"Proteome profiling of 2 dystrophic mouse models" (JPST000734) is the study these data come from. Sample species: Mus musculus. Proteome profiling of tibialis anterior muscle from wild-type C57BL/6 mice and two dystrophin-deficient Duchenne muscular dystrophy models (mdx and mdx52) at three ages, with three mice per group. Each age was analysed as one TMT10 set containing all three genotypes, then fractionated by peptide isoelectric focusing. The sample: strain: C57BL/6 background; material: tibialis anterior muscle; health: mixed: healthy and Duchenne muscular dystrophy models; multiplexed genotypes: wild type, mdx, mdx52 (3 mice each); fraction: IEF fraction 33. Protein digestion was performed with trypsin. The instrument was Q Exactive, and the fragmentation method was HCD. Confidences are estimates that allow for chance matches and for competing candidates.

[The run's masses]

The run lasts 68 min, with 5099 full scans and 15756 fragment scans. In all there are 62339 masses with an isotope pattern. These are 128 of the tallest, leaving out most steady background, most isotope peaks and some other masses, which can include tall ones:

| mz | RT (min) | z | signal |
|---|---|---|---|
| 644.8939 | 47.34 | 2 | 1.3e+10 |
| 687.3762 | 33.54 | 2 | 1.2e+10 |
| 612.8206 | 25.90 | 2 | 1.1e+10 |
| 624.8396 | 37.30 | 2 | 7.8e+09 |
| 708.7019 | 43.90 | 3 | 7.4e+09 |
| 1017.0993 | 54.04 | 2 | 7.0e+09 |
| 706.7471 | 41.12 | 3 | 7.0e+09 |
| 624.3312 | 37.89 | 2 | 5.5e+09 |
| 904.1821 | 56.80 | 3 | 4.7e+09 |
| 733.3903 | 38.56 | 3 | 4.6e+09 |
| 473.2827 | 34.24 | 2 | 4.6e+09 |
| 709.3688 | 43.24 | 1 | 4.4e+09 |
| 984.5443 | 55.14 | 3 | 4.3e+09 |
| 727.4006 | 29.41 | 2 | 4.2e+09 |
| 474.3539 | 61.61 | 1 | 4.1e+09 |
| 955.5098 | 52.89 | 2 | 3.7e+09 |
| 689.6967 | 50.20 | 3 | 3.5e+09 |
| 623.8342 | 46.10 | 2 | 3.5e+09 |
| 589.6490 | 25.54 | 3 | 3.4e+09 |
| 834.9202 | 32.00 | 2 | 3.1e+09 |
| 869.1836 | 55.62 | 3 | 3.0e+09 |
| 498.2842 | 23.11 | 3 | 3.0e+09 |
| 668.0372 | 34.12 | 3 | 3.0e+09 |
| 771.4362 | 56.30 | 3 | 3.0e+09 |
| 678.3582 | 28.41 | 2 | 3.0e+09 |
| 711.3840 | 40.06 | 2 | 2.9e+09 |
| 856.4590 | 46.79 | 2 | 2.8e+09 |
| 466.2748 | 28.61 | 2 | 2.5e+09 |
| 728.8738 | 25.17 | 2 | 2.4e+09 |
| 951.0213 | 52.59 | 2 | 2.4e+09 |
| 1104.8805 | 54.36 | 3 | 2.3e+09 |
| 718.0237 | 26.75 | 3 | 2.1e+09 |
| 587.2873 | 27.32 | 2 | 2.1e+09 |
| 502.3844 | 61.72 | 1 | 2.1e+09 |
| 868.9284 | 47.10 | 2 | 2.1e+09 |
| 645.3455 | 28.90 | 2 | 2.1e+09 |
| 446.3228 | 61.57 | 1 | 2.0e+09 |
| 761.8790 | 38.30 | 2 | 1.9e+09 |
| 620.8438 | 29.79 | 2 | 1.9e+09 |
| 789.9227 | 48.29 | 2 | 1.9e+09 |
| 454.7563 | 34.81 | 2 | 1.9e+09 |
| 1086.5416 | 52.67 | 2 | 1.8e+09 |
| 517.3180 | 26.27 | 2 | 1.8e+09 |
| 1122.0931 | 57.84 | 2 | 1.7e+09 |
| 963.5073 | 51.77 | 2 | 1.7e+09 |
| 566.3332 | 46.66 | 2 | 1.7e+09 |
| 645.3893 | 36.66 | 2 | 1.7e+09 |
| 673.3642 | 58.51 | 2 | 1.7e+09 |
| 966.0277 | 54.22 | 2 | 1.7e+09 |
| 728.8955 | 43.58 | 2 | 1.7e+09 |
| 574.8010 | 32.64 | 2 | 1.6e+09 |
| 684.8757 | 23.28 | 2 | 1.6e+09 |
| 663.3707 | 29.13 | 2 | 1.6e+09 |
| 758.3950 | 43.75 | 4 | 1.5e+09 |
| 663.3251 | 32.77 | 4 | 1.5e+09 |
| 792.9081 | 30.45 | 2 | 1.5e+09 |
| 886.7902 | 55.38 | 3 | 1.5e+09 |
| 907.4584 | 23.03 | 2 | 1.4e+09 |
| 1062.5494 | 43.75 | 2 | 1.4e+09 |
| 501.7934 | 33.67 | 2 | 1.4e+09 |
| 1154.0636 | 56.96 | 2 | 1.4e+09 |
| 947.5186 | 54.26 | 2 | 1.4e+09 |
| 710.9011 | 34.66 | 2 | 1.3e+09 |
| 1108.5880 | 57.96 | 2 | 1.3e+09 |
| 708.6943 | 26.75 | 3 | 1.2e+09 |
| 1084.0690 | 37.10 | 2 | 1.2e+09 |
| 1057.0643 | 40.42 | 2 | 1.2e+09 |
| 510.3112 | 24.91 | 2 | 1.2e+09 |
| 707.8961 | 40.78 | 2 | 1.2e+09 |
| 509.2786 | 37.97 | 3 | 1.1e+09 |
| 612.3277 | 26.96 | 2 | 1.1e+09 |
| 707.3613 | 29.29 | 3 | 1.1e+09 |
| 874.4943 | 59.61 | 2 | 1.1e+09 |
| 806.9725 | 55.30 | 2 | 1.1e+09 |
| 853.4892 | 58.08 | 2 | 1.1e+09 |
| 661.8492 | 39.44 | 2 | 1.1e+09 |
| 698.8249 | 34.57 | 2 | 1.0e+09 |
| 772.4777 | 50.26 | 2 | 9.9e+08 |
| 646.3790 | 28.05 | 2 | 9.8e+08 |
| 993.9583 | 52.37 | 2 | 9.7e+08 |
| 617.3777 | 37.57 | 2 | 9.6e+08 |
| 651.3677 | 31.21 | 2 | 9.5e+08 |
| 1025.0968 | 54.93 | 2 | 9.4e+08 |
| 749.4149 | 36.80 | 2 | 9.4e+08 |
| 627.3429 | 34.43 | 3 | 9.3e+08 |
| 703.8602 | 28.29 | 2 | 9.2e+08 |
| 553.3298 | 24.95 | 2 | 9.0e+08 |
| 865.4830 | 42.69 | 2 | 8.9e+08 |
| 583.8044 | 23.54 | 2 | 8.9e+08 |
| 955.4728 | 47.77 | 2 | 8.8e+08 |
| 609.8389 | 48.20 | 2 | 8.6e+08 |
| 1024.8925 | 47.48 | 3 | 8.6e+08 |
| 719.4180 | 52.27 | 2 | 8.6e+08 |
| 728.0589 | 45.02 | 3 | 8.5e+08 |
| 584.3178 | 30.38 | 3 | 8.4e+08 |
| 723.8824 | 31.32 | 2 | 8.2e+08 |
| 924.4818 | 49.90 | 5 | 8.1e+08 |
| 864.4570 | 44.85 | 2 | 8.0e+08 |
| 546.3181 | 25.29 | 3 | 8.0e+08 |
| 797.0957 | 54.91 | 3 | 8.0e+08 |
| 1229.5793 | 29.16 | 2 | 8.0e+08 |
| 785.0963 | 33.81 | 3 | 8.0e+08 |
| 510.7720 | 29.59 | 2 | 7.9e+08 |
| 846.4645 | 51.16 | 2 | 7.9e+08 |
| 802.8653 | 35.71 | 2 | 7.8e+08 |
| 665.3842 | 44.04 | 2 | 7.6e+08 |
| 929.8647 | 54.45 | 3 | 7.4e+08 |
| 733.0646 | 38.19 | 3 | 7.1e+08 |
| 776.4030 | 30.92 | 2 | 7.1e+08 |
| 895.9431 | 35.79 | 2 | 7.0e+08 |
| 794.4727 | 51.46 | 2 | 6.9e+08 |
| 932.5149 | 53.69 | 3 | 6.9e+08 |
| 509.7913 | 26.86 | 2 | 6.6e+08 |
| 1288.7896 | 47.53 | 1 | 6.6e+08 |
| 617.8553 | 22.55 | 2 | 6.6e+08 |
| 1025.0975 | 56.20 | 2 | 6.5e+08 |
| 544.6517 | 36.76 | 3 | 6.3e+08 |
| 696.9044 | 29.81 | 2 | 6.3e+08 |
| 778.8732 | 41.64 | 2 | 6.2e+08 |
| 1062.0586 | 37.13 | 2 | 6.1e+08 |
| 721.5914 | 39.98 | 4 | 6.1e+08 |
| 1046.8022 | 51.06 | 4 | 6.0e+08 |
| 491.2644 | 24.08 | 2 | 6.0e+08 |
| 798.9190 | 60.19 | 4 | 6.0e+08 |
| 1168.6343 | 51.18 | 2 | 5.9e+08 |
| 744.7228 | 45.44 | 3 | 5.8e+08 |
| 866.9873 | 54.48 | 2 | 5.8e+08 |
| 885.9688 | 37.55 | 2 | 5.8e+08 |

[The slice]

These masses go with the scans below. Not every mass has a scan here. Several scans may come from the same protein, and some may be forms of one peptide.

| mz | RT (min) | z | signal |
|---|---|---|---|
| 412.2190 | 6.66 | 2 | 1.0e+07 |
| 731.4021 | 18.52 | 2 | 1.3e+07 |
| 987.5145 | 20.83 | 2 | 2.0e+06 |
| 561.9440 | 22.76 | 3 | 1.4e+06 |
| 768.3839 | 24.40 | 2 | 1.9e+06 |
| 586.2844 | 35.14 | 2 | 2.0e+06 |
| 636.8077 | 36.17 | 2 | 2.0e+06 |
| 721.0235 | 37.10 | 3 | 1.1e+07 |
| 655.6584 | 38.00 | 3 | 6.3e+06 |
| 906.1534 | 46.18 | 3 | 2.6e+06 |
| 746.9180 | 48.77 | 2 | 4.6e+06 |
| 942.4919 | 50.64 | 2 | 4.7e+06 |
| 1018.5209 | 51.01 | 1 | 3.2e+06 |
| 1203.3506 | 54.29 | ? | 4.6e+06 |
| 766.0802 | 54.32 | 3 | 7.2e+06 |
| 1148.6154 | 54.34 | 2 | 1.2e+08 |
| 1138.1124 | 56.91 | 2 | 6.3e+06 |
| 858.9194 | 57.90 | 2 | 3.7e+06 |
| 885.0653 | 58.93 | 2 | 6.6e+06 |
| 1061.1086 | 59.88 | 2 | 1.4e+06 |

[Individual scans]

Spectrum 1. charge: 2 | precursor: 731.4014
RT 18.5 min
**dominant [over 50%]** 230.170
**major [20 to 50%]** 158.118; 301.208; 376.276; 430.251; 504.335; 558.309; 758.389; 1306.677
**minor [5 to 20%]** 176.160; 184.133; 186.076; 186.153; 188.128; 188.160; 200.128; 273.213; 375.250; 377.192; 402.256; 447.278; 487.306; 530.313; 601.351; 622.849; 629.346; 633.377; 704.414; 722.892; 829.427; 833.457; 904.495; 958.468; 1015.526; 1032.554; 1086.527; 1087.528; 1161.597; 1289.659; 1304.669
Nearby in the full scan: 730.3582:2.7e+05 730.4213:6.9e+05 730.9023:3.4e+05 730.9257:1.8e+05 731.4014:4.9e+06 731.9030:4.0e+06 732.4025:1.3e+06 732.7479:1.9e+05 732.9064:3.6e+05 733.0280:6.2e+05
Peak assignments: y1 +K[TMT6plex] at 376.28, y2 +Q at 504.34, y3 +E at 633.38, y4 +A at 704.41, y5 +E at 833.46, y6 +A at 904.50, y7 +Q at 1032.55, y8 +E at 1161.60, b1 +[TMT6plex]-A at 301.21, b2 +E at 430.25, b3 +Q at 558.31, b4 +A at 629.35, b5 +E at 758.39, b6 +A at 829.43, b7 +E at 958.47, b8 +Q at 1086.53, y2-NH3 at 487.31, y7-NH3 at 1015.53, a1 at 273.21, a2 at 402.26, a3 at 530.31, a4 at 601.35, precursor-NH3++ at 722.89, tag ion at 230.17, b8 isotope at 1087.53
Best hit: [TMT6plex]-AEQAEAEQK[TMT6plex]
Match confidence: 99%
From: Tropomyosin alpha-3 chain (Tpm3, P21107)

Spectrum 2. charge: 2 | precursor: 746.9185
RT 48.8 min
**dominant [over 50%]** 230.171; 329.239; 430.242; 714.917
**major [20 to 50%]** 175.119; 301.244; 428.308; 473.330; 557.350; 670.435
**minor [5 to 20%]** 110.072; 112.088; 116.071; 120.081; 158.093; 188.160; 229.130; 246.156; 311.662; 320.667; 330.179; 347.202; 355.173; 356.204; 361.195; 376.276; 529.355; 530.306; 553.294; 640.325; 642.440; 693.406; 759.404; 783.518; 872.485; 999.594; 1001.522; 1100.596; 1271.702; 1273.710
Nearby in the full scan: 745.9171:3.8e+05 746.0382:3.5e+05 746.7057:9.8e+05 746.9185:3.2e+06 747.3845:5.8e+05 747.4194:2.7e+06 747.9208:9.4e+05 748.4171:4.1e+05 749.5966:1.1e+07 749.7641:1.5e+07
Peak assignments: y1 +R at 175.12, y2 +A at 246.16, y3 +T at 347.20, b1 +[TMT6plex]-V at 329.24, b2 +V at 428.31, b3 +E at 557.35, b4 +I at 670.44, b5 +L at 783.52, b7 +TD at 999.59, y1-NH3 at 158.09, y2-NH3 at 229.13, y3-NH3 at 330.18, y4-CH4SO at 430.24, y7-CH4SO at 759.40, y8-CH4SO at 872.49, y9-CH4SO at 1001.52, y10-CH4SO at 1100.60, a1 at 301.24, a3 at 529.36, a4 at 642.44, precursor-CH4SO++ at 714.92, imm(R-NH3) at 112.09, tag ion at 230.17
Best hit: [TMT6plex]-VVEILTDM[Oxidation]TAR
Match confidence: 99%
From: Growth factor receptor-bound protein 10 (Grb10, Q60760)

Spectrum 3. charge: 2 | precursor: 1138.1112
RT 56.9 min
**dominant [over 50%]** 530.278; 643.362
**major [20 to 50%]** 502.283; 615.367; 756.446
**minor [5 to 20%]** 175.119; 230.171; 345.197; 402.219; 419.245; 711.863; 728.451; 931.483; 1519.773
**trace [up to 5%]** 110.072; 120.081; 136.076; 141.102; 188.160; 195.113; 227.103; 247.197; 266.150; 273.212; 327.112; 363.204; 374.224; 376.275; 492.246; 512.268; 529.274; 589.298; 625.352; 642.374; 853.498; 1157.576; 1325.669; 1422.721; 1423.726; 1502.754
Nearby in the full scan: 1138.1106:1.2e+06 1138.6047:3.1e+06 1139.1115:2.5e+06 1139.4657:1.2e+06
Peak assignments: y1 +R at 175.12, y7 at 931.48, y9 +PE at 1157.58, y11 +PA at 1325.67, y12 +P at 1422.72, y12++ at 711.86, y13 +P at 1519.77, b1 +[TMT6plex]-D at 345.20, b2 +G at 402.22, b3 +Q at 530.28, b4 +L at 643.36, b5 +L at 756.45, b6 +P at 853.50, y13-NH3 at 1502.75, b3-H2O at 512.27, b4-H2O at 625.35, a2 at 374.22, a3 at 502.28, a4 at 615.37, a5 at 728.45, int PP at 195.11, int PE at 227.10, int PPA at 266.15, int PPPA at 363.20, int PPAPE at 492.25, int PPPAPE at 589.30, tag ion at 230.17, y12 isotope at 1423.73
Best hit: [TMT6plex]-DGQLLPPPAPEPSC[Carbamidomethyl]LWLR
Match confidence: 99%
From: Striated muscle-specific serine/threonine-protein kinase (Speg, Q62407)

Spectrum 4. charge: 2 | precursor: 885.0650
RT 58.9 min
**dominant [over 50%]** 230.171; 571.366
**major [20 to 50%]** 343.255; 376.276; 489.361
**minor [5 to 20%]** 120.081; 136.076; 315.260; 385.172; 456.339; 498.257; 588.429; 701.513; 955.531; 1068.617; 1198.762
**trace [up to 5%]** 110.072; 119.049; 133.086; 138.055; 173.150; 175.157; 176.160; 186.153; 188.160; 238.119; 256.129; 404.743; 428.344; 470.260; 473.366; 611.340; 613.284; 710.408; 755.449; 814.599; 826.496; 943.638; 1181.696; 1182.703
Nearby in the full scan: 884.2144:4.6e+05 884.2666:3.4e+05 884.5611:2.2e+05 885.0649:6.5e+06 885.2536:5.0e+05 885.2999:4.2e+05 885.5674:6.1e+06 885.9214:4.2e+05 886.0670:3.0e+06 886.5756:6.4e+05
Peak assignments: y1 +K[TMT6plex] at 376.28, y2 +L at 489.36, y3 +V at 588.43, y4 +I at 701.51, y5 +I at 814.60, y6 +E at 943.64, y9 +PSA at 1198.76, b1 +[TMT6plex]-L at 343.26, b2 +L at 456.34, b3 +D at 571.37, b5 +PS at 755.45, b6 +A at 826.50, b7 +E at 955.53, b8 +I at 1068.62, b9 +I at 1181.70, a1 at 315.26, a2 at 428.34, int PSA-H2O at 238.12, int PSA at 256.13, int PSAE at 385.17, int PSAEI at 498.26, int PSAEII at 611.34, tag ion at 230.17, b9 isotope at 1182.70
Best hit: [TMT6plex]-LLDPSAEIIVLK[TMT6plex]
Match confidence: 99%
From: Ubiquitin carboxyl-terminal hydrolase 28 (Usp28, Q5I043)

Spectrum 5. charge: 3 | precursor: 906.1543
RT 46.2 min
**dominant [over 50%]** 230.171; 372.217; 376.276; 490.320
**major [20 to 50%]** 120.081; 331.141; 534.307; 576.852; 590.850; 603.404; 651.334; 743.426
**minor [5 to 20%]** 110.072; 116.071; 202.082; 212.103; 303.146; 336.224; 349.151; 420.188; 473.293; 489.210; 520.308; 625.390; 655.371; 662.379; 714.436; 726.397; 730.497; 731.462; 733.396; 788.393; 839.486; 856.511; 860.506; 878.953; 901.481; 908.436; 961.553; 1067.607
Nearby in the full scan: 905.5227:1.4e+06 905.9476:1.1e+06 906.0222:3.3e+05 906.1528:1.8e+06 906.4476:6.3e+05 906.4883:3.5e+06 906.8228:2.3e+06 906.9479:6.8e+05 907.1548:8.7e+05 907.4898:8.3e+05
Peak assignments: y1 +K[TMT6plex] at 376.28, y2 +N at 490.32, y3 +I at 603.40, y4 +Q at 731.46, y5 +E at 860.51, y6 +T at 961.55, b4 at 743.43, b4++ at 372.22, b5 +L at 856.51, b7 +PN at 1067.61, b7++ at 534.31, b8++ +L at 590.85, b9++ +E at 655.37, y2-NH3 at 473.29, y4-NH3 at 714.44, b4-NH3 at 726.40, b5-NH3 at 839.49, b11-H2O++ at 733.40, int PN at 212.10, tag ion at 230.17
Best hit: [TMT6plex]-IREDLPNLESSE[Methyl]ETEQINK[TMT6plex]
Match confidence: 30%
Could also be: [TMT6plex]-IREDLPNLESSEE[Methyl]TEQINK[TMT6plex] 30%; [TMT6plex]-IREDLPNLE[Methyl]SSEETEQINK[TMT6plex] 25%
Same sequence; the site is what is uncertain.
From: Vacuolar protein sorting-associated protein 35 (Vps35, Q9EQH3)

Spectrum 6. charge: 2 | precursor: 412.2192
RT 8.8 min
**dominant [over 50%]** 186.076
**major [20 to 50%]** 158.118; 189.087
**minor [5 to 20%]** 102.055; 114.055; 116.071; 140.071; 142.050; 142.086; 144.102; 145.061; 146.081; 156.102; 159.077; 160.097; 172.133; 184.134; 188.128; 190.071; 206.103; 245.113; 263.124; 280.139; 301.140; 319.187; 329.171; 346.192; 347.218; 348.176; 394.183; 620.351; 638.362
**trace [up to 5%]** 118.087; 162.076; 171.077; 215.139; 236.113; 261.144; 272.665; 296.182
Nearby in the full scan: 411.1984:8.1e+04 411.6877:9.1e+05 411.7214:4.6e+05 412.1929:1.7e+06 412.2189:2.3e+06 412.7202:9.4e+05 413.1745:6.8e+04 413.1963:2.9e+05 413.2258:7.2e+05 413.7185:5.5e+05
Peak assignments: nothing assigned
Best hit: unknown

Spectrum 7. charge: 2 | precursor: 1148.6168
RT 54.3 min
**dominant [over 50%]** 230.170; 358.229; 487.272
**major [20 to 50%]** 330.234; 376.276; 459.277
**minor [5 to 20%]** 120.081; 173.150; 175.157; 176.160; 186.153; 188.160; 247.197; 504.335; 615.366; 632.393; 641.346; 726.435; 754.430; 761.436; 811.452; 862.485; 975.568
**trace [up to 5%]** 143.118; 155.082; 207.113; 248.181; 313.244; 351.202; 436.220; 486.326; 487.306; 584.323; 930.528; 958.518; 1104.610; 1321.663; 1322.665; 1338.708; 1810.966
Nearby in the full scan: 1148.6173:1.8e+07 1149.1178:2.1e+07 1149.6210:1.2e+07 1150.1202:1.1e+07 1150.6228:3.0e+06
Peak assignments: y1 +K[TMT6plex] at 376.28, y2 +Q at 504.34, y3 +Q at 632.39, y4 +E at 761.44, y5 +T at 862.49, y6 +L at 975.57, y7 +E at 1104.61, y9 +SF at 1338.71, b1 +[TMT6plex]-Q at 358.23, b2 +E at 487.27, b3 +P at 584.32, b4 +G at 641.35, b5 +L at 754.43, b6 +G at 811.45, b7 +F at 958.52, b10 +SFE at 1321.66, y2-H2O at 486.33, y2-NH3 at 487.31, y3-NH3 at 615.37, a1 at 330.23, a2 at 459.28, a5 at 726.44, a7 at 930.53, int PG at 155.08, imm(F) at 120.08, tag ion at 230.17, b10 isotope at 1322.67
Best hit: [TMT6plex]-QEPGLGFSFELTEQQK[TMT6plex]
Match confidence: 99%
From: Medium-chain specific acyl-CoA dehydrogenase, mitochondrial (Acadm, P45952)

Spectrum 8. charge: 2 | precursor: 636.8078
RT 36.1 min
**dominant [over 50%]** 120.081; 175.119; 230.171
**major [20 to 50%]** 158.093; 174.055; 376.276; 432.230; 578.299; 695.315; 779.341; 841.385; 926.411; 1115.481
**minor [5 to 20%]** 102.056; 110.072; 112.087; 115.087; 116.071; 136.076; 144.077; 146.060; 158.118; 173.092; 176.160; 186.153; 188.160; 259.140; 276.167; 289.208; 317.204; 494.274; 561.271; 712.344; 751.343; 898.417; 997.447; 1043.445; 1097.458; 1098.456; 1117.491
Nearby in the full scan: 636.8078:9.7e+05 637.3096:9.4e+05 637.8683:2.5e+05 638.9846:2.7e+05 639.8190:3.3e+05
Peak assignments: y1 +R at 175.12, y2 +T at 276.17, y4 +FA at 494.27, y5 +W[Dioxidation] at 712.34, y6 +E at 841.39, b1 +[TMT6plex]-S at 317.20, b2 +D at 432.23, b3 +E at 561.27, b4 +W[Dioxidation] at 779.34, b5 +F at 926.41, b6 +A at 997.45, y1-NH3 at 158.09, y2-NH3 at 259.14, y5-NH3 at 695.32, a1 at 289.21, a4 at 751.34, a5 at 898.42, int AT at 173.09, imm(E) at 102.06, imm(R-NH3) at 112.09, imm(F) at 120.08, tag ion at 230.17
Best hit: [TMT6plex]-SDEW[Dioxidation]FATR
Match confidence: 90%
From: Glyoxalase domain-containing protein 4 (Glod4, Q9CPV4)

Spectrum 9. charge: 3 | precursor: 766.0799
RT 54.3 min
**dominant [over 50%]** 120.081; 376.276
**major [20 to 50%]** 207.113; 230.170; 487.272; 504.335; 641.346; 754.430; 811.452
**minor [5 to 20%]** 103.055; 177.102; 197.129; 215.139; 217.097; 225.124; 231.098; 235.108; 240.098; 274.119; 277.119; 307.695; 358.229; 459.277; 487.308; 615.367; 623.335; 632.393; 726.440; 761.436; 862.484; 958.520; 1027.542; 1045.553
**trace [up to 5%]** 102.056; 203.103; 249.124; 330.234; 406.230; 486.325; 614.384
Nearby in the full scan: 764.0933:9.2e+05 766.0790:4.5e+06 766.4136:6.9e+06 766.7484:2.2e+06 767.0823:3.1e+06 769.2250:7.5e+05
Same neutral mass as scan 7, in a different charge state and at about the same time. Recurring here: that scan's b5, b6, b7, y1, y2, y3, y4 and y5.
Peak assignments: y1 +K[TMT6plex] at 376.28, y2 +Q at 504.34, y3 +Q at 632.39, y4 +E at 761.44, y5 +T at 862.48, b1 +[TMT6plex]-Q at 358.23, b2 +E at 487.27, b4 +PG at 641.35, b5 +L at 754.43, b6 +G at 811.45, b7 +F at 958.52, b8 +S at 1045.55, y2-H2O at 486.33, y2-NH3 at 487.31, y3-H2O at 614.38, y3-NH3 at 615.37, b4-H2O at 623.34, b8-H2O at 1027.54, a1 at 330.23, a2 at 459.28, a5 at 726.44, int LT-H2O at 197.13, int TE-CO at 203.10, int FS-CO at 207.11, int LT at 215.14, int FS-H2O at 217.10, int TE at 231.10, int FS at 235.11, int FE-CO at 249.12, int FE at 277.12, imm(E) at 102.06, imm(F) at 120.08, tag ion at 230.17
Best hit: [TMT6plex]-QEPGLGFSFELTEQQK[TMT6plex]
Match confidence: 99%
From: Medium-chain specific acyl-CoA dehydrogenase, mitochondrial (Acadm, P45952)

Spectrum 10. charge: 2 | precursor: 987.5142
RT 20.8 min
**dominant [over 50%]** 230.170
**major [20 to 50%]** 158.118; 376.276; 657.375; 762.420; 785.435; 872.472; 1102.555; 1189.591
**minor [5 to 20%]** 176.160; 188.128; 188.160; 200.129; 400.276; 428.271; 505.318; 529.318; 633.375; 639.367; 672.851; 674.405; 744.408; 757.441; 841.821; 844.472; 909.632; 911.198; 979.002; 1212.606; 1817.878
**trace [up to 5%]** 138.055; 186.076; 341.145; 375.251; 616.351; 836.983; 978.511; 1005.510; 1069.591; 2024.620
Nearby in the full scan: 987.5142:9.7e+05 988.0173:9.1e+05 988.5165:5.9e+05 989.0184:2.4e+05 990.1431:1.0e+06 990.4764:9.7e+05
Peak assignments: y1 +K[TMT6plex] at 376.28, y2 +E at 505.32, y3 +Q at 633.38, y4 +E at 762.42, y6 +QD at 1005.51, y7 +P at 1102.56, y8 +S at 1189.59, b2 +[TMT6plex]-PT at 428.27, b3 +T at 529.32, b4 +Q at 657.38, b5 +Q at 785.44, b6 +S at 872.47, b9 +PQD at 1212.61, y3-NH3 at 616.35, y4-H2O at 744.41, b4-H2O at 639.37, a2 at 400.28, a5 at 757.44, a6 at 844.47, precursor-H2O++ at 978.51, precursor-NH3++ at 979.00, int PQD at 341.15, tag ion at 230.17
Best hit: [TMT6plex]-PTTQQSPQDEQEK[TMT6plex]
Match confidence: 99%
From: Vacuolar protein sorting-associated protein 35 (Vps35, Q9EQH3)

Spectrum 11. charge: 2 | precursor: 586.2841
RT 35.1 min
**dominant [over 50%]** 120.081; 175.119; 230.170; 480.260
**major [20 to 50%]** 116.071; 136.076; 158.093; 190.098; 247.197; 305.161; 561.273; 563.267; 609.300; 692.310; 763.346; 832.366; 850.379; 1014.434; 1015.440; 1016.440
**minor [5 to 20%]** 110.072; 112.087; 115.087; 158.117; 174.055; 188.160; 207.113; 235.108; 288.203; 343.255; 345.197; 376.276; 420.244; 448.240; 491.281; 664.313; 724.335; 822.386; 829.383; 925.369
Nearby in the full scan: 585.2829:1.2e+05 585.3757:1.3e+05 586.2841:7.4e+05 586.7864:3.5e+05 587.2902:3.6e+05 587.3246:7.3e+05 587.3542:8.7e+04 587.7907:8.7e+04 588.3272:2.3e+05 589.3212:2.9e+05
Peak assignments: y1 +R at 175.12, y4 +ASF at 480.26, y5 +E at 609.30, b1 +[TMT6plex]-W[Dioxidation] at 448.24, b2 +D at 563.27, b3 +E at 692.31, b4 +A at 763.35, b5 +S at 850.38, y1-NH3 at 158.09, y2-NH3 at 305.16, b5-H2O at 832.37, a1 at 420.24, a3 at 664.31, a5 at 822.39, int SF-CO at 207.11, int SF at 235.11, imm(R-NH3) at 112.09, imm(F) at 120.08, tag ion at 230.17
Best hit: [TMT6plex]-W[Dioxidation]DEASFR
Match confidence: 90%
From: Kinesin-like protein KIF16B (Kif16b, B1AVY7)

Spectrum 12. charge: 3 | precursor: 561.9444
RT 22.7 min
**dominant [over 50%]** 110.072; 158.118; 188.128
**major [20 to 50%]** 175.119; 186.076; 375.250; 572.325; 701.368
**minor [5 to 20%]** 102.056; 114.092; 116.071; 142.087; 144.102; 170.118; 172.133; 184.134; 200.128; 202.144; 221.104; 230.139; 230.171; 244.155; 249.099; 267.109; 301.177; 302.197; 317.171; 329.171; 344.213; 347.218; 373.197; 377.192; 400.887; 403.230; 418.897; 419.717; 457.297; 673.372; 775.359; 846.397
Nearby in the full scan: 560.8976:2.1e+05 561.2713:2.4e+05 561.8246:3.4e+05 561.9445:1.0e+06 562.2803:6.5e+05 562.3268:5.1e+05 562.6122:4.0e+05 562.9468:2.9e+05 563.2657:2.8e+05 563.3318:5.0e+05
Peak assignments: y1 +R at 175.12, y3 +VE at 403.23, y6 +NE[Methyl]D at 775.36, y7 +A at 846.40, b1 +[TMT6plex]-N at 344.21, b2 +I at 457.30, b3 +D at 572.33, b4 +E at 701.37, b5++ +H at 419.72, a4 at 673.37, imm(E) at 102.06, imm(H) at 110.07, tag ion at 230.17
Best hit: [TMT6plex]-NIDEHANE[Methyl]DVER
Match confidence: 70%
Could also be: [TMT6plex]-NIDEHANED[Methyl]VER 15%; anything else 15%
Same sequence; the site is what is uncertain.
From: Ras-related protein Rab-10 (Rab10, P61027)

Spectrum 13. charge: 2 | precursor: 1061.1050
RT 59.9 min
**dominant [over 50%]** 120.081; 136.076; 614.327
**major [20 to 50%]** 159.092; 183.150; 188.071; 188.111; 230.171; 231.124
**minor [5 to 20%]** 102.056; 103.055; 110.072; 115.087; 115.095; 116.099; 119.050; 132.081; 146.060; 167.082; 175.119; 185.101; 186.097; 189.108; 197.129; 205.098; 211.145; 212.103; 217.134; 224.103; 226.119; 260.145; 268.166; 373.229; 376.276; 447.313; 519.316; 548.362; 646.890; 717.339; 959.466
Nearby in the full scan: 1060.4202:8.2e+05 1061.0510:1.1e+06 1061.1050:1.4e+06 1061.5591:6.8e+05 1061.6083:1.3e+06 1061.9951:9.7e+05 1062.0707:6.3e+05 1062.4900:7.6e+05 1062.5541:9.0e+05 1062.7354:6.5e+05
Peak assignments: y1 +K[TMT6plex] at 376.28, y2 +A at 447.31, y3 +T at 548.36, b5 at 717.34, b7 +LE at 959.47, imm(E) at 102.06, imm(F) at 120.08, tag ion at 230.17
Best hit: [TMT6plex]-DSNGNLELAVAFLTAK[TMT6plex]
Match confidence: 90%
From: Ubiquitin carboxyl-terminal hydrolase 25 (Usp25, P57080)

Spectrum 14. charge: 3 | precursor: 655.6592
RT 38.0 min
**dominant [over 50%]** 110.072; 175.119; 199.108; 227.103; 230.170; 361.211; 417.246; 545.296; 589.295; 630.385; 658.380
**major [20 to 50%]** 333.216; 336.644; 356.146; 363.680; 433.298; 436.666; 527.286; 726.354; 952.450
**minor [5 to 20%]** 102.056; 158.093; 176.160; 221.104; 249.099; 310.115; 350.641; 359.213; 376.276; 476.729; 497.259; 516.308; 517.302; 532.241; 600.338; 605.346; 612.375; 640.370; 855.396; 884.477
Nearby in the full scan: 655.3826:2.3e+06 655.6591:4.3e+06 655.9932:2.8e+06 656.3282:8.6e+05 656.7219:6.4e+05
Peak assignments: y1 +R at 175.12, y3 +LE at 417.25, y5 +GD at 589.30, y6 +H at 726.35, y6++ at 363.68, y7 +E at 855.40, y8 +P at 952.45, y8++ at 476.73, b1 +[TMT6plex]-M at 361.21, b3 +PS at 545.30, b4 +I at 658.38, b6 +PE at 884.48, y1-NH3 at 158.09, y9-H2O++ at 532.24, b3-H2O at 527.29, b4-H2O at 640.37, a1 at 333.22, a3 at 517.30, a4 at 630.39, int PE-CO at 199.11, int PE at 227.10, int HGD at 310.12, int PEE at 356.15, imm(E) at 102.06, imm(H) at 110.07, tag ion at 230.17
Best hit: [TMT6plex]-MPSIPEEPEHGDLER
Match confidence: 99%
From: Striated muscle-specific serine/threonine-protein kinase (Speg, Q62407)

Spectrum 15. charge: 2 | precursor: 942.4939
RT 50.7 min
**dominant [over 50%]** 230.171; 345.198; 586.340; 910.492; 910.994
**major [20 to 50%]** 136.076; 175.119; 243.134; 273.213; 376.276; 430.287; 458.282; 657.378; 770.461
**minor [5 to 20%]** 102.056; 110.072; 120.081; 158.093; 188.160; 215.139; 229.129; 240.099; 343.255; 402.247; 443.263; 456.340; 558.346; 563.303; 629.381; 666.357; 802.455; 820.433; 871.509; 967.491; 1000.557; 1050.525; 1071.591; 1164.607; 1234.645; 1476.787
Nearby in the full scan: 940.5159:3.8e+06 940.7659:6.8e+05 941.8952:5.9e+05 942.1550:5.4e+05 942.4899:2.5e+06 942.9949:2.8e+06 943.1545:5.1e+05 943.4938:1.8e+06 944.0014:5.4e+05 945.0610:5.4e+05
Peak assignments: y1 +R at 175.12, y3 +NL at 402.25, y5 +YT at 666.36, b1 +[TMT6plex]-D at 345.20, b2 +L at 458.28, b3 +Q at 586.34, b4 +A at 657.38, b5 +L at 770.46, b6 +T at 871.51, b7 +E at 1000.56, b8 +A at 1071.59, y1-NH3 at 158.09, y7-CH4SO at 820.43, y9-CH4SO at 1050.53, y11-CH4SO at 1234.65, a2 at 430.29, a3 at 558.35, a4 at 629.38, precursor-CH4SO++ at 910.49, int LT at 215.14, imm(E) at 102.06, imm(Y) at 136.08, tag ion at 230.17, precursor-CH4SO++ isotope at 910.99
Best hit: [TMT6plex]-DLQALTEAM[Oxidation]YTNLR
Match confidence: 99%
From: Prostacyclin synthase (Ptgis, O35074)

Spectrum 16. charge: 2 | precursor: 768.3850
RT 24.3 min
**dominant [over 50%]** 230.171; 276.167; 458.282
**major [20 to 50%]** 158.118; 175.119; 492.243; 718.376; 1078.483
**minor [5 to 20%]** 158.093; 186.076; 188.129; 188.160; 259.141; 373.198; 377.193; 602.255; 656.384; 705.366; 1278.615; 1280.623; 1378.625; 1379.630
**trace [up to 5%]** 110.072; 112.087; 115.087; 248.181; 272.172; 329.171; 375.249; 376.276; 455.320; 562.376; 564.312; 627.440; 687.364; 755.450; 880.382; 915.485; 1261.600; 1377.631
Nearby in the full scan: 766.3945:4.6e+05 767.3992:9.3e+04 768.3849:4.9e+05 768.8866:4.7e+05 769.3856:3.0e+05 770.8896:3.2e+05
Peak assignments: y1 +R at 175.12, y2 +T at 276.17, y4 +SE at 492.24, y7 +VC[Carbamidomethyl]E at 880.38, y9 +PT at 1078.48, b1 +[TMT6plex]-K[Succinyl] at 458.28, b3 +PT at 656.38, b4 +V at 755.45, b5 +C[Carbamidomethyl] at 915.49, y1-NH3 at 158.09, y2-NH3 at 259.14, imm(R-NH3) at 112.09, tag ion at 230.17
Best hit: [TMT6plex]-K[Succinyl]PTVC[Carbamidomethyl]ESETR
Match confidence: 90%
From: Striated muscle-specific serine/threonine-protein kinase (Speg, Q62407)

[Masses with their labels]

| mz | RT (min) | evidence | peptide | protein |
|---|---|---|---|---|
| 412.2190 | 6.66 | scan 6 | unlabelled | - |
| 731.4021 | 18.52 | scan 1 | [TMT6plex]-AEQAEAEQK[TMT6plex] | Tpm3 |
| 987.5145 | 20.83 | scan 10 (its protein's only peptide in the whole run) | [TMT6plex]-PTTQQSPQDEQEK[TMT6plex] | Vps35 (rests on one peptide) |
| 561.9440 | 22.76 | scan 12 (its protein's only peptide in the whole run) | [TMT6plex]-NIDEHANE[Methyl]DVER (site uncertain) | Rab10 (rests on one peptide) |
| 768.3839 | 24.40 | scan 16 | [TMT6plex]-K[Succinyl]PTVC[Carbamidomethyl]ESETR | Speg |
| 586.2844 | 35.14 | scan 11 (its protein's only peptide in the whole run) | [TMT6plex]-W[Dioxidation]DEASFR | Kif16b (rests on one peptide) |
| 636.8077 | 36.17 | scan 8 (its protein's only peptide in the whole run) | [TMT6plex]-SDEW[Dioxidation]FATR | Glod4 (rests on one peptide) |
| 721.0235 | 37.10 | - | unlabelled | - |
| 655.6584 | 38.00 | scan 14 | [TMT6plex]-MPSIPEEPEHGDLER | Speg |
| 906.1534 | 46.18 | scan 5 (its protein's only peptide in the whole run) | [TMT6plex]-IREDLPNLESSE[Methyl]ETEQINK[TMT6plex] (site uncertain) | Vps35 (rests on one peptide) |
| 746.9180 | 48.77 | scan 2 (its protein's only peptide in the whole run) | [TMT6plex]-VVEILTDM[Oxidation]TAR | Grb10 (rests on one peptide) |
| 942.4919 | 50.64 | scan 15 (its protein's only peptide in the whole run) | [TMT6plex]-DLQALTEAM[Oxidation]YTNLR | Ptgis (rests on one peptide) |
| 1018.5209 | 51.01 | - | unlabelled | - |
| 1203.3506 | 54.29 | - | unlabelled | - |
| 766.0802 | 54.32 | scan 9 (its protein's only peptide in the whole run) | [TMT6plex]-QEPGLGFSFELTEQQK[TMT6plex] | Acadm (rests on one peptide) |
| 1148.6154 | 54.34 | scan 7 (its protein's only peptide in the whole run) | [TMT6plex]-QEPGLGFSFELTEQQK[TMT6plex] | Acadm (rests on one peptide) |
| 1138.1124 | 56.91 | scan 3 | [TMT6plex]-DGQLLPPPAPEPSC[Carbamidomethyl]LWLR | Speg |
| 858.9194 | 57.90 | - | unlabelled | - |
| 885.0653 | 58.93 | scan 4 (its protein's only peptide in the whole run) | [TMT6plex]-LLDPSAEIIVLK[TMT6plex] | Usp28 (rests on one peptide) |
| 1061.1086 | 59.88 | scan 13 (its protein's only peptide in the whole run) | [TMT6plex]-DSNGNLELAVAFLTAK[TMT6plex] | Usp25 (rests on one peptide) |

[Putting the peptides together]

- Scans 3, 14 and 16: 3 peptides of Striated muscle-specific serine/threonine-protein kinase (Speg, Q62407). These scans cover residues 81-98, 1175-1189 and 1693-1702 of its 3262 residues.
- Scans 5 and 10: 2 peptides of Vacuolar protein sorting-associated protein 35 (Vps35, Q9EQH3). These scans cover residues 2-14 and 750-768 of its 796 residues.